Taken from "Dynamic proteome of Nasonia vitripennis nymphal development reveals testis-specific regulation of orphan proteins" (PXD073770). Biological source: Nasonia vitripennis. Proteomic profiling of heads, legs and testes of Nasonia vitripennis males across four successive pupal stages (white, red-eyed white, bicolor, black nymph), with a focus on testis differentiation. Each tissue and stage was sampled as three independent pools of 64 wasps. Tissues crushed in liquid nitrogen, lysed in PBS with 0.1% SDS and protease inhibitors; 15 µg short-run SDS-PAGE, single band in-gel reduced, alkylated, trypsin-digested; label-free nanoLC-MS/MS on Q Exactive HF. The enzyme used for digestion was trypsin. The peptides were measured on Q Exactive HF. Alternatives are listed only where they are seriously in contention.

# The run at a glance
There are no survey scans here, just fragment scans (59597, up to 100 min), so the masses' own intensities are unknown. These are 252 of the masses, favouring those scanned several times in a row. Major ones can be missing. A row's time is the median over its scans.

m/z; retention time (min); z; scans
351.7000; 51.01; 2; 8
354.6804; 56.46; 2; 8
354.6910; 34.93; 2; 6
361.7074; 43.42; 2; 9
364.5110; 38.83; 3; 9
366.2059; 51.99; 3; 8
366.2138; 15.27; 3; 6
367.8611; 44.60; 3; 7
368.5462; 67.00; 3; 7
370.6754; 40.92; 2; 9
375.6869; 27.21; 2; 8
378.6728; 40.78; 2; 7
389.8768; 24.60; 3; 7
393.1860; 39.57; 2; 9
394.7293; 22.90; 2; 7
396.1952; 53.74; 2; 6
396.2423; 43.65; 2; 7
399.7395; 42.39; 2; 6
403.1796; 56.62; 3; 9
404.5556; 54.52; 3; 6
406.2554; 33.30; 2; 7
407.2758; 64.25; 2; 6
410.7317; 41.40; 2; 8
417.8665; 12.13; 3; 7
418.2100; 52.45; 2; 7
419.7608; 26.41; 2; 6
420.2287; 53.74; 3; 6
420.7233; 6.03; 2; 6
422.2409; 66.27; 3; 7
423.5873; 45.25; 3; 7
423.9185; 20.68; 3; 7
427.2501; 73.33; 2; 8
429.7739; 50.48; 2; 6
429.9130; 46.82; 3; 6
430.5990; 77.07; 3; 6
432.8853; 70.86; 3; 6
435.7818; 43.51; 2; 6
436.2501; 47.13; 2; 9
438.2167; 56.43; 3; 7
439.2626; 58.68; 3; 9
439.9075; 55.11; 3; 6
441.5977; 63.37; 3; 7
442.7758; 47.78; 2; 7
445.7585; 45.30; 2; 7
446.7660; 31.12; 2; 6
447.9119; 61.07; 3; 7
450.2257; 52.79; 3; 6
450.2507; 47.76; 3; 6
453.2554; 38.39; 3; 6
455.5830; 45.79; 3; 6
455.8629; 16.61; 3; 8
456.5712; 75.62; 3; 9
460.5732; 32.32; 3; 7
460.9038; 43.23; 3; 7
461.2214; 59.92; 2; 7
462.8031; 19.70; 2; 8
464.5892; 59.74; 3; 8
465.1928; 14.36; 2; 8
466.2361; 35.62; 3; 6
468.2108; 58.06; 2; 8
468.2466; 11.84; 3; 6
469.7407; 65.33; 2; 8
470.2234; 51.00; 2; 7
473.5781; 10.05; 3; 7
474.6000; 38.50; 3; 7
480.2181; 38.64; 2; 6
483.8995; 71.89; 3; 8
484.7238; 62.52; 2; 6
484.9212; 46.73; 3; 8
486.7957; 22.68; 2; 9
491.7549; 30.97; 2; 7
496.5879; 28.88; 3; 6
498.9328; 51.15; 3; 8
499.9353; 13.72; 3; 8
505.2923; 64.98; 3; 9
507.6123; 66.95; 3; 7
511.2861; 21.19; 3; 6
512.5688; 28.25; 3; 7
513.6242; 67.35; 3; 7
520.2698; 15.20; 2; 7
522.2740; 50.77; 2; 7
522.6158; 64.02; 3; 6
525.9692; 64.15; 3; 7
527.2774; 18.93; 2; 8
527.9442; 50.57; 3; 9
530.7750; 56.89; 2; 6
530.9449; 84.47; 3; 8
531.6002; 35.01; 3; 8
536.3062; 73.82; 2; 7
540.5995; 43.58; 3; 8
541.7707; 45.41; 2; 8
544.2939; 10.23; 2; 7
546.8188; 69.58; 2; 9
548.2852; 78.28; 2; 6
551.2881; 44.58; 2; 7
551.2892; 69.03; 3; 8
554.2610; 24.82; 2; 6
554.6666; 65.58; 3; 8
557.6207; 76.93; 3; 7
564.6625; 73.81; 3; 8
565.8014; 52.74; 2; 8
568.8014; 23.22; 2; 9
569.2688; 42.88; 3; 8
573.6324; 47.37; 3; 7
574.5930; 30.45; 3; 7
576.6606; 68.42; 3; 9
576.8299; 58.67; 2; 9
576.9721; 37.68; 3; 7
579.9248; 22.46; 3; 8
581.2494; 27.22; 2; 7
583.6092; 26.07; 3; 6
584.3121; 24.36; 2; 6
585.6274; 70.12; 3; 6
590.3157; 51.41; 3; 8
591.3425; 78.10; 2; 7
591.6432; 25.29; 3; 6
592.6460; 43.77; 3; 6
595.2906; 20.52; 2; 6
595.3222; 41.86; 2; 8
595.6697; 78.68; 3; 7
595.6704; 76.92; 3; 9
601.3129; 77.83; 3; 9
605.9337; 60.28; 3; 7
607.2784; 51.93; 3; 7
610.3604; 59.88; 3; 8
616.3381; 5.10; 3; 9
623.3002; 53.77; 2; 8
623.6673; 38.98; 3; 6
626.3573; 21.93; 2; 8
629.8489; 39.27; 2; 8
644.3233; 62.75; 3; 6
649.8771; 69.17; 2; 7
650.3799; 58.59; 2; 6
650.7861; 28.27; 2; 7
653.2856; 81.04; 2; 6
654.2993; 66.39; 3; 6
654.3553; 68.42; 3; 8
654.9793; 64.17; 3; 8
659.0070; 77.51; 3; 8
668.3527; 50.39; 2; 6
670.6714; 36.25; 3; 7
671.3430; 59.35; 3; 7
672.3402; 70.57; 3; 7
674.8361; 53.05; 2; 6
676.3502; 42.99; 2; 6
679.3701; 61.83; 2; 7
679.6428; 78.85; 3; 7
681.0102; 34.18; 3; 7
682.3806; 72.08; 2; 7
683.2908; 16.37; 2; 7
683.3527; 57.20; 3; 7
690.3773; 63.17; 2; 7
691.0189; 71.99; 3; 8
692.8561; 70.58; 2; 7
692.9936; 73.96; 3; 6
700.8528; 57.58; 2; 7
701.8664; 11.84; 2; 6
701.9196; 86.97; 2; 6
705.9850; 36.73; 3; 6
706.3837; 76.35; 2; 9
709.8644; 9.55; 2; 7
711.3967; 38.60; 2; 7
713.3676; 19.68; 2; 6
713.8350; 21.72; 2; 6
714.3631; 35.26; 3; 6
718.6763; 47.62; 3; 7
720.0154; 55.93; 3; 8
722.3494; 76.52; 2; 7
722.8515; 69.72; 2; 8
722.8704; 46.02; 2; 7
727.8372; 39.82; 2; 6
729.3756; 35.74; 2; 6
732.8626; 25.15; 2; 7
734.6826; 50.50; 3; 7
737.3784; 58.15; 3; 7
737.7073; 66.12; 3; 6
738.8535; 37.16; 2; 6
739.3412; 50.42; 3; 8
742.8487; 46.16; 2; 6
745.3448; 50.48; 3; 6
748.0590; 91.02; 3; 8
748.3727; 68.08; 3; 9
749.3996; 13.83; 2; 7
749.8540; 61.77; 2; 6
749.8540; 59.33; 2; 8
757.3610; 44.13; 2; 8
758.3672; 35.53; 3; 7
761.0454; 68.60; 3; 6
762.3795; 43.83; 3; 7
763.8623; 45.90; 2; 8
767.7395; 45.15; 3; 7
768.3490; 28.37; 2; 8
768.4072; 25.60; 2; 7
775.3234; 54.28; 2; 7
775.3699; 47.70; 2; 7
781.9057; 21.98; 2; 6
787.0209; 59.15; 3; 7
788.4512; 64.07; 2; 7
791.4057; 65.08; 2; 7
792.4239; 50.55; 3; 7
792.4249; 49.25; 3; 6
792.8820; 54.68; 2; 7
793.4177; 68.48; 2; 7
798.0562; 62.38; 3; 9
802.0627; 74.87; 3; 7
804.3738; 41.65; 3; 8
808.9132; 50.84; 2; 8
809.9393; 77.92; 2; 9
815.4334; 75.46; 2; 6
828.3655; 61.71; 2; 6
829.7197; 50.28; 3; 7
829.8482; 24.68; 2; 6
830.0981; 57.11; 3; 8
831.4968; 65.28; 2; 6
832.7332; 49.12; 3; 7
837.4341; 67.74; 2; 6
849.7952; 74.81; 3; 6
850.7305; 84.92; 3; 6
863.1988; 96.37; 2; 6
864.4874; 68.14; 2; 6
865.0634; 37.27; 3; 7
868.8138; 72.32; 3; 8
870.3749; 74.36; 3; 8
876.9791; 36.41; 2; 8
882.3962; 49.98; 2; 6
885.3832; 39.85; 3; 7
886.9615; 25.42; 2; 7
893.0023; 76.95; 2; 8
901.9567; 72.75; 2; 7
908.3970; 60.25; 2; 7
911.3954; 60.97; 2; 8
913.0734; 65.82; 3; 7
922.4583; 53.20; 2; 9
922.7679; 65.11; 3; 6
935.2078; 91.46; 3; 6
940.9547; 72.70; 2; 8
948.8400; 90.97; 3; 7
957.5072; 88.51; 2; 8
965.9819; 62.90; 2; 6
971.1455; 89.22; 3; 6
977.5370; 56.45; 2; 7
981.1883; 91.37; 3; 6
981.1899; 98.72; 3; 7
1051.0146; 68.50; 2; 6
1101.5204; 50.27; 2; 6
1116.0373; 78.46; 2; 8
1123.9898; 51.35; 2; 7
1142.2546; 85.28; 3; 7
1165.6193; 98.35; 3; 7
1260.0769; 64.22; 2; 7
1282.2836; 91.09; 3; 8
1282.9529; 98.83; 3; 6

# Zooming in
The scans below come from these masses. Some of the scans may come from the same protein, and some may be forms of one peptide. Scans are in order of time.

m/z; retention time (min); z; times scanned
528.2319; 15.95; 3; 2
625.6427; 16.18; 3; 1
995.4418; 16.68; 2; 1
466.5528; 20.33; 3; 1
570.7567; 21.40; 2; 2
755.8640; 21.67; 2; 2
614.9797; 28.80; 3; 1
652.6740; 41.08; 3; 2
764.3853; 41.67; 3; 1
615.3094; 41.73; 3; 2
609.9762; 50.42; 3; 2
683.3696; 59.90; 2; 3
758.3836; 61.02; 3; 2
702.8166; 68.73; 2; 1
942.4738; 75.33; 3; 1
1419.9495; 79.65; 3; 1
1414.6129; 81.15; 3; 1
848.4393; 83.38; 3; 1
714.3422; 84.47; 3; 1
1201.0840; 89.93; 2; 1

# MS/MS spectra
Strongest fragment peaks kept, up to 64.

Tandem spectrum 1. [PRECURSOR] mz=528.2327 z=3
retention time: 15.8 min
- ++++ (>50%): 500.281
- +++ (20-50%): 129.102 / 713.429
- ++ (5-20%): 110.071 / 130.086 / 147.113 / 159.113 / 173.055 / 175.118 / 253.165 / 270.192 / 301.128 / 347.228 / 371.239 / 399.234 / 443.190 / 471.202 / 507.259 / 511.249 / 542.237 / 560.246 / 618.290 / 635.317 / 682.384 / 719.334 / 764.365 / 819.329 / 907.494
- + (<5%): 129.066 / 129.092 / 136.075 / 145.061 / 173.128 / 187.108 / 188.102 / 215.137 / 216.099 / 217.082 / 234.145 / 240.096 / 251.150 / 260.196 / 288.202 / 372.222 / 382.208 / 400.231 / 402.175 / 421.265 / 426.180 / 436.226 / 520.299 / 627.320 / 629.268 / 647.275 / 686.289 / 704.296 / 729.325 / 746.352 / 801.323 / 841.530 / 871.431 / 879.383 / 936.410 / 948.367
Top candidate: YHTSASGDEQC[+57.0215]SLK
Match probability: 0.99
From: Heat shock protein 83 (A0A7M7J988)
Annotated peaks:
129.102 → y1-H2O
507.259 → y4
301.128 → b2
147.113 → y1
635.317 → y5
130.086 → y1-NH3
110.071 → imm(H)
764.365 → y6
618.290 → y5-NH3
347.228 → y3
819.329 → b8
542.237 → b5-H2O
560.246 → b5
471.202 → b4-H2O
746.352 → y6-H2O
136.075 → imm(Y)
402.175 → b3
686.289 → b7-H2O
260.196 → y2
647.275 → b6
704.296 → b7
629.268 → b6-H2O
801.323 → b8-H2O
216.099 → internal-ASG
948.367 → b9
879.383 → y7
936.410 → y8

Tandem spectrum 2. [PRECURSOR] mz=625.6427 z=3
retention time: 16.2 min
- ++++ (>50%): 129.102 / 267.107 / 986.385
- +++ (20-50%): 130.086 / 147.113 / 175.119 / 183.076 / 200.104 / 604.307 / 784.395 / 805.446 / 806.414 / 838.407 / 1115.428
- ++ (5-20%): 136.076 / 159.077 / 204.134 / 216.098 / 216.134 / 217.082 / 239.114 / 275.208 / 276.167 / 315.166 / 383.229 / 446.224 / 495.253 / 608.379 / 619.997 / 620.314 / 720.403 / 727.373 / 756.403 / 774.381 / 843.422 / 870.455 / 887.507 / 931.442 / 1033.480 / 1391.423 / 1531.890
Top candidate: AQALRDTSTM[+15.9949]GYM[+15.9949]AAKK
Match probability: 0.99
From: Heat shock protein 83 (A0A7M7J988)
Annotated peaks:
129.102 → y1-H2O
200.104 → b2
147.113 → y1
838.407 → y15 2+
784.395 → y7
806.414 → y15-CH4SO 2+
183.076 → b2-NH3
604.307 → precursor-CH4SO 3+
130.086 → y1-NH3
843.422 → b8
275.208 → y2
136.076 → imm(Y)
931.442 → y8
756.403 → b7
727.373 → y6
720.403 → y7-CH4SO

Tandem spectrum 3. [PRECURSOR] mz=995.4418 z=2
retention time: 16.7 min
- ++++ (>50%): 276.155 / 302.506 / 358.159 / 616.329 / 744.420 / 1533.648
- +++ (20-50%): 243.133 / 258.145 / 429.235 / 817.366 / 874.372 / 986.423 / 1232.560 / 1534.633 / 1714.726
Top candidate: IEDVGEDEDEDKPKDEK
Match probability: 0.90
From: Heat shock protein 83 (A0A7M7J988)
Annotated peaks:
616.329 → y5
276.155 → y2
1533.648 → y13
358.159 → b3
744.420 → y6
1714.726 → b15
243.133 → b2
1232.560 → y10
874.372 → y15 2+
258.145 → y2-H2O

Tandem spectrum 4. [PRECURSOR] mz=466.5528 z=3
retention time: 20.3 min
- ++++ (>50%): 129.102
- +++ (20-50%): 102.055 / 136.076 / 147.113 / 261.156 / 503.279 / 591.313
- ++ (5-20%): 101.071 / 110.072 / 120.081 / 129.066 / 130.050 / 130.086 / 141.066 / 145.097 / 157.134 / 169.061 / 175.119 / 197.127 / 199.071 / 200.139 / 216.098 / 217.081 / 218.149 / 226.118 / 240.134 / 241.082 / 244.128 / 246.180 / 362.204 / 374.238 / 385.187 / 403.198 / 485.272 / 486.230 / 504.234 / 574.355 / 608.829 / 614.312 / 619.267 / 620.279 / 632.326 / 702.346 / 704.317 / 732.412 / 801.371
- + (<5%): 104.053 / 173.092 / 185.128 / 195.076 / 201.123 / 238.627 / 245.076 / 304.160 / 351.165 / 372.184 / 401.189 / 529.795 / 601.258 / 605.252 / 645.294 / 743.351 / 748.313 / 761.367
Top candidate: EKYTDEEELNK
Match probability: 0.99
From: Heat shock protein 83 (A0A7M7J988)
Annotated peaks:
129.102 → y1-H2O
102.055 → a1
136.076 → imm(Y)
147.113 → y1
261.156 → y2
503.279 → y4
374.238 → y3
632.326 → y5
240.134 → b2-H2O
619.267 → b5-H2O
130.086 → y1-NH3
485.272 → y4-H2O
403.198 → b3-H2O
244.128 → y2-NH3
614.312 → y5-H2O
199.071 → internal-TD-H2O
217.081 → internal-TD
372.184 → y6-H2O 2+
245.076 → internal-DE
743.351 → y6-H2O
761.367 → y6
748.313 → b6-H2O

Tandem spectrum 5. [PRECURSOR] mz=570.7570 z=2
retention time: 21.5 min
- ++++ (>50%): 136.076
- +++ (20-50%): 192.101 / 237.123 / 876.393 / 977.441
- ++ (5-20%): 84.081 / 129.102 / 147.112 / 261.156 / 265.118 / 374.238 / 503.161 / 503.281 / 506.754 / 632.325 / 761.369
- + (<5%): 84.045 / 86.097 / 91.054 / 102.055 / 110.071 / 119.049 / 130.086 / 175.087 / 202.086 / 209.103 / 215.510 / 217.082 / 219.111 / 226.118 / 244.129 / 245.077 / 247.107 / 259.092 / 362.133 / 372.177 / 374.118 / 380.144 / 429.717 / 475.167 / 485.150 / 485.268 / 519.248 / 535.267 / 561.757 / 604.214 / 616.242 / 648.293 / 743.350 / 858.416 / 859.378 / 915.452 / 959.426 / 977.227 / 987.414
Compared with scan 4, the neutral mass is about 257.14 Da lighter. Shared peaks include scan 4's y1, y2, y3, y4, y5 and y6.
Top candidate: YTDEEELNK
Match probability: 0.99
From: Heat shock protein 83 (A0A7M7J988)
Annotated peaks:
136.076 → imm(Y)
237.123 → a2
876.393 → y7
977.441 → y8
129.102 → y1-H2O
265.118 → b2
261.156 → y2
761.369 → y6
147.112 → y1
632.325 → y5
374.238 → y3
503.161 → internal-DEEE
503.281 → y4
84.081 → imm(K-NH3)
86.097 → imm(L/I)
247.107 → b2-H2O
130.086 → y1-NH3
374.118 → internal-DEE
245.077 → internal-DE
217.082 → internal-TD
362.133 → b3-H2O
259.092 → internal-EE
743.350 → y6-H2O
244.129 → y2-NH3
959.426 → y8-H2O
380.144 → b3
475.167 → internal-TDEE
485.268 → y4-H2O
102.055 → imm(E)
84.045 → imm(E-H2O)
372.177 → internal-EEL

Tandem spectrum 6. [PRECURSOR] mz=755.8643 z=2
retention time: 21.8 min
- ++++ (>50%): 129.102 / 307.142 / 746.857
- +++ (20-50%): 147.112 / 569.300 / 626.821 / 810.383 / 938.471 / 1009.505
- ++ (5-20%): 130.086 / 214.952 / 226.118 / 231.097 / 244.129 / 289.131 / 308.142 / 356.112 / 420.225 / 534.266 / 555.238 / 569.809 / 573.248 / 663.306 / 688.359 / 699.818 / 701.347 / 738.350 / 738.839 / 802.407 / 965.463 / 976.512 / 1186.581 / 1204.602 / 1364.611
Top candidate: EEDKAKFENLC[+57.0215]K
Match probability: 0.99
From: Heat shock protein 83 (A0A7M7J988)
Annotated peaks:
746.857 → precursor-H2O 2+
129.102 → y1-H2O
307.142 → y2
1009.505 → y8
810.383 → y6
938.471 → y7
569.300 → y9 2+
626.821 → y10 2+
147.112 → y1
244.129 → internal-DK
555.238 → b5-H2O
534.266 → y4
573.248 → b5
663.306 → y5
130.086 → y1-NH3
1204.602 → b10
1186.581 → b10-H2O
420.225 → y3
1364.611 → b11
289.131 → y2-H2O
231.097 → a2
701.347 → b6
356.112 → b3-H2O

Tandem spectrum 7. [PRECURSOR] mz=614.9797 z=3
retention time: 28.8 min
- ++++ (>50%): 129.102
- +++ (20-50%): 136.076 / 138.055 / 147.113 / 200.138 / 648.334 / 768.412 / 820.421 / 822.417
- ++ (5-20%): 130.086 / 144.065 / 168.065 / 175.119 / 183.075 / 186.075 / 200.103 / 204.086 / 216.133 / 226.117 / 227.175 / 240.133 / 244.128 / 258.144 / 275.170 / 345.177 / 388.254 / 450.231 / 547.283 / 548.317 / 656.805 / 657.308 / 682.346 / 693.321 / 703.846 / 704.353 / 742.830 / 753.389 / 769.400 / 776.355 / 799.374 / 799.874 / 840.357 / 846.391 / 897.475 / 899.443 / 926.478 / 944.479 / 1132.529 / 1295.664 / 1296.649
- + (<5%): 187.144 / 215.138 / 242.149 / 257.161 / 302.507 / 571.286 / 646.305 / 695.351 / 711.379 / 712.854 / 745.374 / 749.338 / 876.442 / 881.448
Compared with scan 2, this peptide measures about 31.99 Da lighter. The peaks in common include that scan's b2 and y1. Moved by the same mass, divided by the ion's charge: that scan's y8 to 899.443, y15 2+ to 822.417.
Top candidate: AQALRDTSTMGYMAAKK
Match probability: 0.90
From: Heat shock protein 83 (A0A7M7J988)
Annotated peaks:
129.102 → y1-H2O
147.113 → y1
136.076 → imm(Y)
822.417 → y15 2+
768.412 → y7
130.086 → y1-NH3
944.479 → b9
200.103 → b2
548.317 → y5
899.443 → y8
1132.529 → b11
776.355 → b15-NH3 2+
183.075 → b2-NH3
450.231 → y8 2+
926.478 → b9-H2O
749.338 → b14 2+
711.379 → y6

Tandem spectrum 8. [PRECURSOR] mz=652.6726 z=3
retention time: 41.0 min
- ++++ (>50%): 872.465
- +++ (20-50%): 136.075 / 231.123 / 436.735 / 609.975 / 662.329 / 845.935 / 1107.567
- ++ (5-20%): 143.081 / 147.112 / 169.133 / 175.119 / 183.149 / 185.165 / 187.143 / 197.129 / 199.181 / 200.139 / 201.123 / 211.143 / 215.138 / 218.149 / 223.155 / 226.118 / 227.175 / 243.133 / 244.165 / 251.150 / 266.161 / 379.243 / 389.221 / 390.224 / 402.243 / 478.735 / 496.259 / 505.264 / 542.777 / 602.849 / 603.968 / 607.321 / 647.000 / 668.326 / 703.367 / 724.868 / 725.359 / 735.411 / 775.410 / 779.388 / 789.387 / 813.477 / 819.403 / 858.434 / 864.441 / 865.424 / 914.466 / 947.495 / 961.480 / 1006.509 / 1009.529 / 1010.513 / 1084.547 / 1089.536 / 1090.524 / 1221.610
Top candidate: KHLEINPDHPIMENLR
Match probability: 0.99
From: Heat shock protein 83 (A0A7M7J988)
Annotated peaks:
872.465 → y7
609.975 → y15 3+
845.935 → y14 2+
436.735 → y7 2+
662.329 → y5
775.410 → y6
251.150 → internal-HL
947.495 → b8
1221.610 → y10
1009.529 → y8
183.149 → internal-PI-CO
789.387 → y13 2+
175.119 → y1
266.161 → b2
215.138 → internal-LE-CO
223.155 → internal-HL-CO
1084.547 → b9
735.411 → b6
914.466 → y15 2+
505.264 → y8 2+
243.133 → internal-LE
668.326 → y11 2+
724.868 → y12 2+
496.259 → y8-H2O 2+
647.000 → precursor-NH3 3+
542.777 → b9 2+
379.243 → b3
211.143 → internal-PI
402.243 → y3

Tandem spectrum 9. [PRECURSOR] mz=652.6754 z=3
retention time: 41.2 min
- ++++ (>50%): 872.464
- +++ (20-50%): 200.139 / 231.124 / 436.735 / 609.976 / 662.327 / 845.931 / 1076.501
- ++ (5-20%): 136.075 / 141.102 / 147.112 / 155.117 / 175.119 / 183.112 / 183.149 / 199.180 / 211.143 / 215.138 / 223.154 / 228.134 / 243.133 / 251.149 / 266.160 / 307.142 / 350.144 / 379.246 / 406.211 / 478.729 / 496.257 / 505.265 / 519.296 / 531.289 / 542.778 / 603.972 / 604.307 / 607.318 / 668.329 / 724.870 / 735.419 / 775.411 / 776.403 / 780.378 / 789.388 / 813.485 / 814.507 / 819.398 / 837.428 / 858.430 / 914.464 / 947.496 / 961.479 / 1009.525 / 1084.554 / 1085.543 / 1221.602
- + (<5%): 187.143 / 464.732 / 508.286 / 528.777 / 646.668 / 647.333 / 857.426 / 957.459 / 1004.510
Same precursor as scan 8 and at about the same time. Recurring here: that scan's y8 2+, y10, y11 2+, y12 2+, y13 2+, y14 2+, y15 2+ and y15 3+.
Top candidate: KHLEINPDHPIMENLR
Match probability: 0.99
From: Heat shock protein 83 (A0A7M7J988)
Annotated peaks:
872.464 → y7
609.976 → y15 3+
845.931 → y14 2+
200.139 → internal-IN-CO
662.327 → y5
436.735 → y7 2+
947.496 → b8
251.149 → internal-HL
789.388 → y13 2+
775.411 → y6
1009.525 → y8
1221.602 → y10
228.134 → internal-IN
505.265 → y8 2+
266.160 → b2
175.119 → y1
243.133 → internal-LE
1084.554 → b9
668.329 → y11 2+
223.154 → internal-HL-CO
183.149 → internal-PI-CO
914.464 → y15 2+
215.138 → internal-LE-CO
724.870 → y12 2+
531.289 → y4
542.778 → b9 2+
496.257 → y8-H2O 2+
735.419 → b6
211.143 → internal-PI
379.246 → b3
837.428 → y14-NH3 2+
350.144 → internal-PDH
780.378 → y13-H2O 2+
646.668 → precursor-H2O 3+
508.286 → b4

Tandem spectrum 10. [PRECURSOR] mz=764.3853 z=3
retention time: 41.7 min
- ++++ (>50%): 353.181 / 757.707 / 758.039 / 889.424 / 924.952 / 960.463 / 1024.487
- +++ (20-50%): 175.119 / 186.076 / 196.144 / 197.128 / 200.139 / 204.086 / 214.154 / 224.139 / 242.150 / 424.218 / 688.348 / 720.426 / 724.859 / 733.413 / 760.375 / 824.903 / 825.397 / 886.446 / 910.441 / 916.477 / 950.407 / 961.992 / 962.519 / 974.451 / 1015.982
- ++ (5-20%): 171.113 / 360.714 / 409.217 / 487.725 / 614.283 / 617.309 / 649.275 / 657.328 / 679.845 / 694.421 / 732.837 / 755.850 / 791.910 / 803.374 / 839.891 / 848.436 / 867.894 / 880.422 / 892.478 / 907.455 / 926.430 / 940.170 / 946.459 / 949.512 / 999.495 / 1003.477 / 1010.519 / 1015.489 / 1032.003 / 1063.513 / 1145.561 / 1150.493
Top candidate: QLQAAEEAGNVEDVDKFNRR picked at isotope +2
Match probability: 0.90
From: Flap endonuclease 1 (100114897, A0A7M7G5D1)
Annotated peaks:
758.039 → precursor-NH3 3+
960.463 → y17 2+
924.952 → y16 2+
1024.487 → y18 2+
889.424 → y15 2+
353.181 → b3-NH3
757.707 → precursor-H2O 3+
825.397 → y14 2+ 13C
242.150 → b2
760.375 → y13 2+
214.154 → a2
175.119 → y1
824.903 → y14 2+
724.859 → y12 2+
424.218 → b4-NH3
1015.982 → y18-NH3 2+
224.139 → b2-H2O
720.426 → y5
360.714 → y5 2+
1015.489 → y18-H2O 2+
880.422 → b9-H2O

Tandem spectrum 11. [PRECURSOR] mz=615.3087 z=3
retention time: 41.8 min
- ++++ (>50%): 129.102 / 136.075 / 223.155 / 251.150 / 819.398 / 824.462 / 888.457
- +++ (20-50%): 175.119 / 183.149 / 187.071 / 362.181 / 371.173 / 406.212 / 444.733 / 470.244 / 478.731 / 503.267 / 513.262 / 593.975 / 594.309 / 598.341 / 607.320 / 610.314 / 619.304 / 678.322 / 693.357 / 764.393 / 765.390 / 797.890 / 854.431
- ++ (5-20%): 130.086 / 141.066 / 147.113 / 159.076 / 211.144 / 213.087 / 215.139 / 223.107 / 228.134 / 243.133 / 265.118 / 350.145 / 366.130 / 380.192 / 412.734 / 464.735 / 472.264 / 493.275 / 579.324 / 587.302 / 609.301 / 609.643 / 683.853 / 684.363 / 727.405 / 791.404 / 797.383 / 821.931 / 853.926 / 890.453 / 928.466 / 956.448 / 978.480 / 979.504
Top candidate: HLEINPDHPIM[+15.9949]ENLR
Match probability: 0.99
From: Heat shock protein 83 (A0A7M7J988)
Annotated peaks:
824.462 → y7-CH4SO
251.150 → b2
888.457 → y7
223.155 → a2
819.398 → b7
765.390 → y13-CH4SO 2+
607.320 → b5
444.733 → y7 2+
594.309 → precursor-CH4SO 3+ 13C
593.975 → precursor-CH4SO 3+
678.322 → y5
175.119 → y1
478.731 → b8 2+
513.262 → y8 2+
362.181 → b3-H2O
619.304 → y10 2+
854.431 → y14 2+ 13C
797.890 → y13 2+ 13C
380.192 → b3
797.383 → y13 2+
956.448 → b8
587.302 → y10-CH4SO 2+
412.734 → y7-CH4SO 2+
853.926 → y14 2+
821.931 → y14-CH4SO 2+
791.404 → y6
609.301 → precursor-H2O 3+
727.405 → y6-CH4SO
579.324 → a5
493.275 → b4
928.466 → a8
350.145 → internal-PDH
Probably mixed in: YSDVAPFSASGK (2+), giving y1 147.113, b3 366.130, y7 693.357, y8 764.393, y10 978.480

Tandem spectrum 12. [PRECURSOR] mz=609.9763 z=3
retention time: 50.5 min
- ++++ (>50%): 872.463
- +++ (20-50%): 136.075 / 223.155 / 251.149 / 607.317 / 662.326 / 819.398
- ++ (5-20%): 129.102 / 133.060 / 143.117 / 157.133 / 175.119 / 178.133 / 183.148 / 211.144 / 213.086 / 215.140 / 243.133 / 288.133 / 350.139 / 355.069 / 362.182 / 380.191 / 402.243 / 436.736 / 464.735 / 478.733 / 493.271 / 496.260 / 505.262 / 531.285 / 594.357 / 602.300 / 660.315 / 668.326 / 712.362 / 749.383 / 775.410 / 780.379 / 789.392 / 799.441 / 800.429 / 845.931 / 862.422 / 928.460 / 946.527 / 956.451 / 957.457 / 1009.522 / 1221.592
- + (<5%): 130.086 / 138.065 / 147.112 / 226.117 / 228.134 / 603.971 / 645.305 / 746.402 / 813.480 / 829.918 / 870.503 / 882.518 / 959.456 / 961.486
Against scan 11, this peptide measures about 16.00 Da lighter. Shared peaks include scan 11's b2, b3, b4, b5, b7, b8, b8 2+ and y1. Shifted by that mass, divided by the ion's charge: that scan's y5 to 662.326, y6 to 775.410, y7 to 872.463, y7 2+ to 436.736, y8 2+ to 505.262.
Top candidate: HLEINPDHPIMENLR
Match probability: 0.99
From: Heat shock protein 83 (A0A7M7J988)
Annotated peaks:
872.463 → y7
251.149 → b2
819.398 → b7
223.155 → a2
662.326 → y5
607.317 → b5
183.148 → internal-PI-CO
478.733 → b8 2+
775.410 → y6
789.392 → y13 2+
845.931 → y14 2+
175.119 → y1
436.736 → y7 2+
505.262 → y8 2+
1009.522 → y8
362.182 → b3-H2O
380.191 → b3
243.133 → internal-LE
493.271 → b4
1221.592 → y10
215.140 → internal-LE-CO
668.326 → y11 2+
496.260 → y8-H2O 2+
211.144 → internal-PI
780.379 → y13-H2O 2+
213.086 → internal-PD
928.460 → a8
531.285 → y4
957.457 → b8 13C
956.451 → b8
402.243 → y3
602.300 → y10-H2O 2+
603.971 → precursor-H2O 3+
645.305 → y5-NH3
228.134 → internal-IN

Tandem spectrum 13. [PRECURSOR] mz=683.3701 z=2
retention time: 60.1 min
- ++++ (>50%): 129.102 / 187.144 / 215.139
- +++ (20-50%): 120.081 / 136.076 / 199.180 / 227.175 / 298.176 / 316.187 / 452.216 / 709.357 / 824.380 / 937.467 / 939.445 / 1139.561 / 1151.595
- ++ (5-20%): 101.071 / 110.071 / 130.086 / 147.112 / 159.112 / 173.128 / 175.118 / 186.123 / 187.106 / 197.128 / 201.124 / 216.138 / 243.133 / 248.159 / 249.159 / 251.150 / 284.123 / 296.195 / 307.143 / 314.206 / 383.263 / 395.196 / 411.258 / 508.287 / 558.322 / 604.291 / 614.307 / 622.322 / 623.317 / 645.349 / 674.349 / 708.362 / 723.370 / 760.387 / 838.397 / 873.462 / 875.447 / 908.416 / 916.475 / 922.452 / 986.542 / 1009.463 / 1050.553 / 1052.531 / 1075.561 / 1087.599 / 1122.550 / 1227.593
Top candidate: TLTIIDSGIGM[+15.9949]TK
Match probability: 0.99
From: Heat shock protein 83 (A0A7M7J988)
Annotated peaks:
187.144 → a2
215.139 → b2
129.102 → y1-H2O
937.467 → y9
199.180 → internal-II-CO
298.176 → b3-H2O
824.380 → y8
227.175 → internal-II
1151.595 → y11
709.357 → y7
316.187 → b3
452.216 → y4
873.462 → y9-CH4SO
1050.553 → y10
411.258 → b4-H2O
147.112 → y1
622.322 → y6
760.387 → y8-CH4SO
1087.599 → y11-CH4SO
130.086 → y1-NH3
197.128 → b2-H2O
395.196 → y3
248.159 → y2
558.322 → y6-CH4SO

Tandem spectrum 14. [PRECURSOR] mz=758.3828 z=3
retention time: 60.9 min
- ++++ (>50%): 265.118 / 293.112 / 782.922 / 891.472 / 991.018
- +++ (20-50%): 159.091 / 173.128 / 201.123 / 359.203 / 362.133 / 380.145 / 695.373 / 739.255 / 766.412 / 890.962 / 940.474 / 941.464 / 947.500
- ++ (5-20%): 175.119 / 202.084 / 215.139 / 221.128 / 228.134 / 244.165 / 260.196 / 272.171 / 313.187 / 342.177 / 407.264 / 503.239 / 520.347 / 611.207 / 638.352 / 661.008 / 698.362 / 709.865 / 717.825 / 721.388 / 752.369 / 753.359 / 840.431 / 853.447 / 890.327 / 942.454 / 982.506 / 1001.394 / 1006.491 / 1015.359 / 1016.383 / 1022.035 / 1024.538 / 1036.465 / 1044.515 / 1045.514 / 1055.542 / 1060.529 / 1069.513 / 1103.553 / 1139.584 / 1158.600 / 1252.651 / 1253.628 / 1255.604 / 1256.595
Top candidate: YESLTDPSKLDSC[+57.0215]KELFIK
Match probability: 0.99
From: Heat shock protein 83 (A0A7M7J988)
Annotated peaks:
265.118 → a2
991.018 → y17 2+
782.922 → y13 2+
293.112 → b2
890.962 → y15 2+
173.128 → internal-SL-CO
380.145 → b3
362.133 → b3-H2O
201.123 → internal-SL
947.500 → y16 2+
1055.542 → y18 2+
840.431 → y14 2+
1139.584 → y9
1024.538 → y8
313.187 → internal-PSK
260.196 → y2
982.506 → y17-NH3 2+
1252.651 → y10
407.264 → y3
520.347 → y4
752.369 → precursor-H2O 3+
215.139 → internal-LT

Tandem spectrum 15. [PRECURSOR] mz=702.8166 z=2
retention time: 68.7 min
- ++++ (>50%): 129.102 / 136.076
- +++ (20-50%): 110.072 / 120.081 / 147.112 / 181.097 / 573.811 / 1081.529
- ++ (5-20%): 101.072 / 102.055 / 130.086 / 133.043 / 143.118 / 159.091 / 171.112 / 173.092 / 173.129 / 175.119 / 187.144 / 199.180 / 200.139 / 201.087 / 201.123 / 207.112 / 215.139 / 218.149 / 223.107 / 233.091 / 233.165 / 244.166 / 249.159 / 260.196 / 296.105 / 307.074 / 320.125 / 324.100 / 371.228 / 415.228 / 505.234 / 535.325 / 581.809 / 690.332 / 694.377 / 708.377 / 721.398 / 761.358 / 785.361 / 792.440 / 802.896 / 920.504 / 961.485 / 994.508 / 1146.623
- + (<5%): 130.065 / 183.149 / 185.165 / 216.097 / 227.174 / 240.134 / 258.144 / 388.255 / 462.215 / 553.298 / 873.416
Top candidate: YC[+57.0215]SSDAWFQIK
Match probability: 0.99
From: Delta(3,5)-Delta(2,4)-dienoyl-CoA isomerase, mitochondrial (A0A7M7QM24)
Annotated peaks:
136.076 → imm(Y)
129.102 → y1-H2O
120.081 → imm(F)
1081.529 → y9
147.112 → y1
324.100 → b2
130.086 → y1-NH3
260.196 → y2
535.325 → y4
792.440 → y6
159.091 → imm(W)
994.508 → y8
101.072 → imm(Q)
133.043 → imm(C(cam))
296.105 → a2
721.398 → y5
371.228 → y3-NH3
462.215 → internal-WFQ
388.255 → y3

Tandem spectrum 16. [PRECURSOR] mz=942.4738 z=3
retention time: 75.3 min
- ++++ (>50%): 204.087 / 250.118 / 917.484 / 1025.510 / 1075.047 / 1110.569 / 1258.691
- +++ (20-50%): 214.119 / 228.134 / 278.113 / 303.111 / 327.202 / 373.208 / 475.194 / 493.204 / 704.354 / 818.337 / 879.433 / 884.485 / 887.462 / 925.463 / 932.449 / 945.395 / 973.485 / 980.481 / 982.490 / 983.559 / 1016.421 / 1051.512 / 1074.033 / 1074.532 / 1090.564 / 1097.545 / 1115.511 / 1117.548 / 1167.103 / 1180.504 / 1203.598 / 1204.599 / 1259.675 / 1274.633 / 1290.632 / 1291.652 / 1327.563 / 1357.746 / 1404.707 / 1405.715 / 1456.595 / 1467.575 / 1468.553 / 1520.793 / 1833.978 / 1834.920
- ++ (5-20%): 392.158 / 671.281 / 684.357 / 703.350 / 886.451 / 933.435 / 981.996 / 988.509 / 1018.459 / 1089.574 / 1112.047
Top candidate: NYNTLAVSEPSEYVFQVQLNRPEK
Match probability: 0.99
From: Delta(3,5)-Delta(2,4)-dienoyl-CoA isomerase, mitochondrial (A0A7M7QM24)
Annotated peaks:
1110.569 → y19 2+
917.484 → y15 2+
1025.510 → y17 2+
1075.047 → y18 2+
1258.691 → y10
250.118 → a2
493.204 → b4
278.113 → b2
884.485 → y7
1833.978 → y15
1167.103 → y20 2+
475.194 → b4-H2O
373.208 → y3
1357.746 → y11
1274.633 → y22 2+
1520.793 → y12
973.485 → y16-NH3 2+
228.134 → internal-QV
983.559 → y8
392.158 → b3
981.996 → y16 2+

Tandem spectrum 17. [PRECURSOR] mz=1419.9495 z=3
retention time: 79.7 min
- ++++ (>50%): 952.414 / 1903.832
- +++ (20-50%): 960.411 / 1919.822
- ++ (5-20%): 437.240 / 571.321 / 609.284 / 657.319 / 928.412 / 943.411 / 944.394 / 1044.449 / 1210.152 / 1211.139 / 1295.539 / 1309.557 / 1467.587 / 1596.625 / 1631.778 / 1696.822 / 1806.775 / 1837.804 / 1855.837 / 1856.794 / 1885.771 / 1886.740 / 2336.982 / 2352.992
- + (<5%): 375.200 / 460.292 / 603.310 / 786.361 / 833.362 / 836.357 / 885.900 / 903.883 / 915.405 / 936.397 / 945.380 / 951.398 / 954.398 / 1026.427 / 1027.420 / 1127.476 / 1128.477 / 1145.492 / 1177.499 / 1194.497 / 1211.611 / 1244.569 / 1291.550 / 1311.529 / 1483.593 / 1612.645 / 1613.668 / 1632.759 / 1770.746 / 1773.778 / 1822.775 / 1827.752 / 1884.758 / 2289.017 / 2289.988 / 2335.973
Top candidate: LGLGFDDDEM[+15.9949]TVEEEKADNEVPPLEGDTEEASRMEEVD picked at isotope +2
Match probability: 0.90
From: Heat shock protein 83 (A0A7M7J988)
Annotated peaks:
952.414 → y17 2+
1903.832 → y17
2352.992 → b21
2336.982 → b21-NH3 13C
1467.587 → y13
1806.775 → y16
1295.539 → y11
437.240 → internal-PPLE
609.284 → internal-PPLEGD
1596.625 → y14
944.394 → b9-H2O
1309.557 → b12
943.411 → y17-H2O 2+
2335.973 → b21-NH3
1291.550 → b12-H2O
833.362 → b8
903.883 → y16 2+
1127.476 → b20 2+
375.200 → internal-GLGF
603.310 → b6
936.397 → y8
1884.758 → y33 2+
1194.497 → y10

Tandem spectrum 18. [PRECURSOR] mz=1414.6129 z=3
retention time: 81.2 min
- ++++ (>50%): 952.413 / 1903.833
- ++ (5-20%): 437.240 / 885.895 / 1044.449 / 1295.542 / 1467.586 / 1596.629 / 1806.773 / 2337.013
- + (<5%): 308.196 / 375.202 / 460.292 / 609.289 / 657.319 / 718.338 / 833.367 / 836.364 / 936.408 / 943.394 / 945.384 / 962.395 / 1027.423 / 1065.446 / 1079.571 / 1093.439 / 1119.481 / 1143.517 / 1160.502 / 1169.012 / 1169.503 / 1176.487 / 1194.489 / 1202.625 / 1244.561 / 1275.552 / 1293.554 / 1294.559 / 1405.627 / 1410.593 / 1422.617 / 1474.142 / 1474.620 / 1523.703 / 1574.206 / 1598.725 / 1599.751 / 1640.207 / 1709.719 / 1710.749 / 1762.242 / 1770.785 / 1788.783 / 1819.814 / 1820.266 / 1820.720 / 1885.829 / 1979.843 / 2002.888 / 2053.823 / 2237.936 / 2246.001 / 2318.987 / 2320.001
Top candidate: LGLGFDDDEMTVEEEKADNEVPPLEGDTEEASRMEEVD picked at isotope +2
Match probability: 0.90
From: Heat shock protein 83 (A0A7M7J988)
Annotated peaks:
952.413 → y17 2+
1903.833 → y17
2337.013 → b21
1467.586 → y13
1806.773 → y16
1295.542 → y11
1596.629 → y14
437.240 → internal-PPLE
1885.829 → y17-H2O
1275.552 → b12-H2O
2320.001 → b21-NH3
943.394 → y17-H2O 2+
609.289 → internal-PPLEGD
1119.481 → b20 2+
1176.487 → b11-H2O
936.408 → y8
1194.489 → b11
1093.439 → b10
1065.446 → y9
1293.554 → b12
1294.559 → b12 13C
1410.593 → y12
833.367 → b8
1709.719 → y15
1474.142 → y26 2+
1160.502 → b21-NH3 2+
1169.012 → b21 2+
2246.001 → y20
962.395 → b9
1788.783 → y16-H2O
718.338 → b7
1422.617 → b13
1574.206 → y28 2+
2318.987 → b21-H2O
2237.936 → b20
308.196 → internal-PPL
375.202 → internal-GLGF
2002.888 → y18

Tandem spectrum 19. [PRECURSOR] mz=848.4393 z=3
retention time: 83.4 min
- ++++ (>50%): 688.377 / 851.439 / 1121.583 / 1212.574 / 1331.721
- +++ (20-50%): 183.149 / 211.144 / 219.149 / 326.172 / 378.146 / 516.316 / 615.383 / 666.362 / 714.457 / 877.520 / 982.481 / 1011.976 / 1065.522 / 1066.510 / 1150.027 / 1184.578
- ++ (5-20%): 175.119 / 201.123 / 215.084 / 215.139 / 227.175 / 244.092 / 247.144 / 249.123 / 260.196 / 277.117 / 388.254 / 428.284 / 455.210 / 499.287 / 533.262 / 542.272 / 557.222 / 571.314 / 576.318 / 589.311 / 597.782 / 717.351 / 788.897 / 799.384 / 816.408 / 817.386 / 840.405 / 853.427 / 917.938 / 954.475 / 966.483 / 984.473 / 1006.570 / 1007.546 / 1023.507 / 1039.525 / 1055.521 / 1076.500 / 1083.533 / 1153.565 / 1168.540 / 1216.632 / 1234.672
Top candidate: RGFEVVYMTEPIDEYVVQQLK
Match probability: 0.90
From: Heat shock protein 83 (A0A7M7J988)
Annotated peaks:
1212.574 → b10
688.377 → b6
851.439 → b7
1331.721 → y11
1121.583 → y9
183.149 → internal-PI-CO
615.383 → y5
982.481 → b8
1065.522 → b9-H2O
714.457 → y6
877.520 → y7
666.362 → y11 2+
1184.578 → a10
211.144 → internal-PI
516.316 → y4
326.172 → internal-PID
1066.510 → b9-NH3
1006.570 → y8
589.311 → b5
1083.533 → b9
717.351 → internal-PIDEYV
533.262 → b9-H2O 2+
1234.672 → y10
388.254 → y3
260.196 → y2
249.123 → internal-FE-CO
499.287 → y4-NH3
542.272 → b9 2+
277.117 → internal-FE
597.782 → b10-H2O 2+

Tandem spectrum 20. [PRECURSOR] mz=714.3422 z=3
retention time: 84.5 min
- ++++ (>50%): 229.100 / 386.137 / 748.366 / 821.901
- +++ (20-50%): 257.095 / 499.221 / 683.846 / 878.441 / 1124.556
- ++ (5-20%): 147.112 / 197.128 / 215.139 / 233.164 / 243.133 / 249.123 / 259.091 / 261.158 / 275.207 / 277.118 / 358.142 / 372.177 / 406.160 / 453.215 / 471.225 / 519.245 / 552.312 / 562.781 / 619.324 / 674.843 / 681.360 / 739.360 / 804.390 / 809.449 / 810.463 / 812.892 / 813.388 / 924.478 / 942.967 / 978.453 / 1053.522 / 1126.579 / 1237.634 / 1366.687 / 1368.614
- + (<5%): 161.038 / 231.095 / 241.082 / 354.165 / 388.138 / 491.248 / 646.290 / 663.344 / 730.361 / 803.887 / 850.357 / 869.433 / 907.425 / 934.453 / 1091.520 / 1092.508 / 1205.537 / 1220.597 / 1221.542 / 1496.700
Top candidate: C[+39.9949]LELFEELAEDKENYKK
Match probability: 0.75
From: Heat shock protein 83 (A0A7M7J988), if the peptide is right
Annotated peaks:
821.901 → y13 2+
386.137 → b3
229.100 → a2
748.366 → y12 2+
257.095 → b2
878.441 → y14 2+
1124.556 → y9
499.221 → b4
683.846 → y11 2+
277.118 → internal-FE
739.360 → y12-H2O 2+
619.324 → y10 2+
406.160 → internal-FEE
1053.522 → y8
809.449 → y6
249.123 → internal-FE-CO
924.478 → y7
259.091 → internal-EE
233.164 → internal-LF-CO
147.112 → y1
1237.634 → y10
275.207 → y2
215.139 → internal-LE-CO
942.967 → y15 2+
562.781 → y9 2+
358.142 → a3
519.245 → internal-ELFE
813.388 → y13-NH3 2+
243.133 → internal-LE
1366.687 → y11
812.892 → y13-H2O 2+
471.225 → a4
552.312 → y4
681.360 → y5
261.158 → internal-LF
674.843 → y11-H2O 2+
372.177 → internal-EEL
231.095 → internal-EE-CO
934.453 → y15-NH3 2+
646.290 → b5
869.433 → y14-H2O 2+
354.165 → internal-EEL-H2O
241.082 → internal-EE-H2O
663.344 → y5-H2O

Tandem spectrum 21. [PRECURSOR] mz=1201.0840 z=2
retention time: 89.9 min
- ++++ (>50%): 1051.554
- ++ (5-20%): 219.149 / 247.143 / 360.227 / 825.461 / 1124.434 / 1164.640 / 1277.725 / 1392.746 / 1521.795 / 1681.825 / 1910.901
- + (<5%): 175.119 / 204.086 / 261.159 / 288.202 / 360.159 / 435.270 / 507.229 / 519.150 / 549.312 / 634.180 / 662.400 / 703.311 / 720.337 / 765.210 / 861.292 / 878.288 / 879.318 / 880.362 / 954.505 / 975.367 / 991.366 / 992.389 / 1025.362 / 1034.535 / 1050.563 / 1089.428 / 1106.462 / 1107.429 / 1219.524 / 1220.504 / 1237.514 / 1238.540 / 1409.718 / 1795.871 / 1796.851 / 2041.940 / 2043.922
Top candidate: VFIMDNC[+57.0215]EDLIPEYLNFIR
Match probability: 0.99
From: Heat shock protein 83 (A0A7M7J988)
Annotated peaks:
1051.554 → y8
1164.640 → y9
247.143 → b2
1392.746 → y11
360.227 → b3
1521.795 → y12
1277.725 → y10
1910.901 → y15
825.461 → y6
1124.434 → b9
219.149 → a2
1681.825 → y13
1795.871 → y14
175.119 → y1
549.312 → y4
662.400 → y5
2041.940 → y16
1034.535 → y8-NH3
703.311 → b6-NH3
720.337 → b6
1237.514 → b10
435.270 → y3
954.505 → y7
880.362 → b7
519.150 → internal-DNC[+57.0215]E
288.202 → y2
507.229 → internal-FIMD
992.389 → b8-NH3
360.159 → internal-IMD
1220.504 → b10-NH3
261.159 → internal-FI
1219.524 → b10-H2O

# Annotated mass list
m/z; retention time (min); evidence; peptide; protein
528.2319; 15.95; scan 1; YHTSASGDEQC[+57.0215]SLK; Heat shock protein 83 (A0A7M7J988)
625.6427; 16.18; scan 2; AQALRDTSTM[+15.9949]GYM[+15.9949]AAKK; Heat shock protein 83 (A0A7M7J988)
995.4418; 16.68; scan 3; IEDVGEDEDEDKPKDEK; Heat shock protein 83 (A0A7M7J988)
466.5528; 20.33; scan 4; EKYTDEEELNK; Heat shock protein 83 (A0A7M7J988)
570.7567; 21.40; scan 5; YTDEEELNK; Heat shock protein 83 (A0A7M7J988)
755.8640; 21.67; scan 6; EEDKAKFENLC[+57.0215]K; Heat shock protein 83 (A0A7M7J988)
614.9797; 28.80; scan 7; AQALRDTSTMGYMAAKK; Heat shock protein 83 (A0A7M7J988)
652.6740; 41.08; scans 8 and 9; KHLEINPDHPIMENLR; Heat shock protein 83 (A0A7M7J988)
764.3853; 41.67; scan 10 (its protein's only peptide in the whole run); QLQAAEEAGNVEDVDKFNRR picked at isotope +2; Flap endonuclease 1 (A0A7M7G5D1) (rests on one peptide)
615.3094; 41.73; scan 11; HLEINPDHPIM[+15.9949]ENLR; Heat shock protein 83 (A0A7M7J988)
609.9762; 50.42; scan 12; HLEINPDHPIMENLR; Heat shock protein 83 (A0A7M7J988)
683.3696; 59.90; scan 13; TLTIIDSGIGM[+15.9949]TK; Heat shock protein 83 (A0A7M7J988)
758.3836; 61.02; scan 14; YESLTDPSKLDSC[+57.0215]KELFIK; Heat shock protein 83 (A0A7M7J988)
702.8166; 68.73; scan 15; YC[+57.0215]SSDAWFQIK; Delta(3,5)-Delta(2,4)-dienoyl-CoA isomerase, mitochondrial (A0A7M7QM24)
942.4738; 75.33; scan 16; NYNTLAVSEPSEYVFQVQLNRPEK; Delta(3,5)-Delta(2,4)-dienoyl-CoA isomerase, mitochondrial (A0A7M7QM24)
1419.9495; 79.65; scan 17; LGLGFDDDEM[+15.9949]TVEEEKADNEVPPLEGDTEEASRMEEVD picked at isotope +2; Heat shock protein 83 (A0A7M7J988)
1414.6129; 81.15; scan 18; LGLGFDDDEMTVEEEKADNEVPPLEGDTEEASRMEEVD picked at isotope +2; Heat shock protein 83 (A0A7M7J988)
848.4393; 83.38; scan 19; RGFEVVYMTEPIDEYVVQQLK; Heat shock protein 83 (A0A7M7J988)
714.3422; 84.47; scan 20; C[+39.9949]LELFEELAEDKENYKK (uncertain); Heat shock protein 83 (A0A7M7J988), if the peptide is right
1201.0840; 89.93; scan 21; VFIMDNC[+57.0215]EDLIPEYLNFIR; Heat shock protein 83 (A0A7M7J988)

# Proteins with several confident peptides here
- Scans 1, 2, 3, 4, 5, 6, 7, 8, 9, 11, 12, 13, 14, 17, 18, 19 and 21: 13 peptides of Heat shock protein 83 (A0A7M7J988). These scans cover residues 57-75, 84-96, 247-263, 272-282, 358-376, 455-468, 504-524, 552-563, 606-637 and 684-721 of its 721 residues. Scan 20 may belong here too.
- Scans 15 and 16: 2 peptides of Delta(3,5)-Delta(2,4)-dienoyl-CoA isomerase, mitochondrial (A0A7M7QM24). These scans cover residues 55-78 and 188-198 of its 328 residues.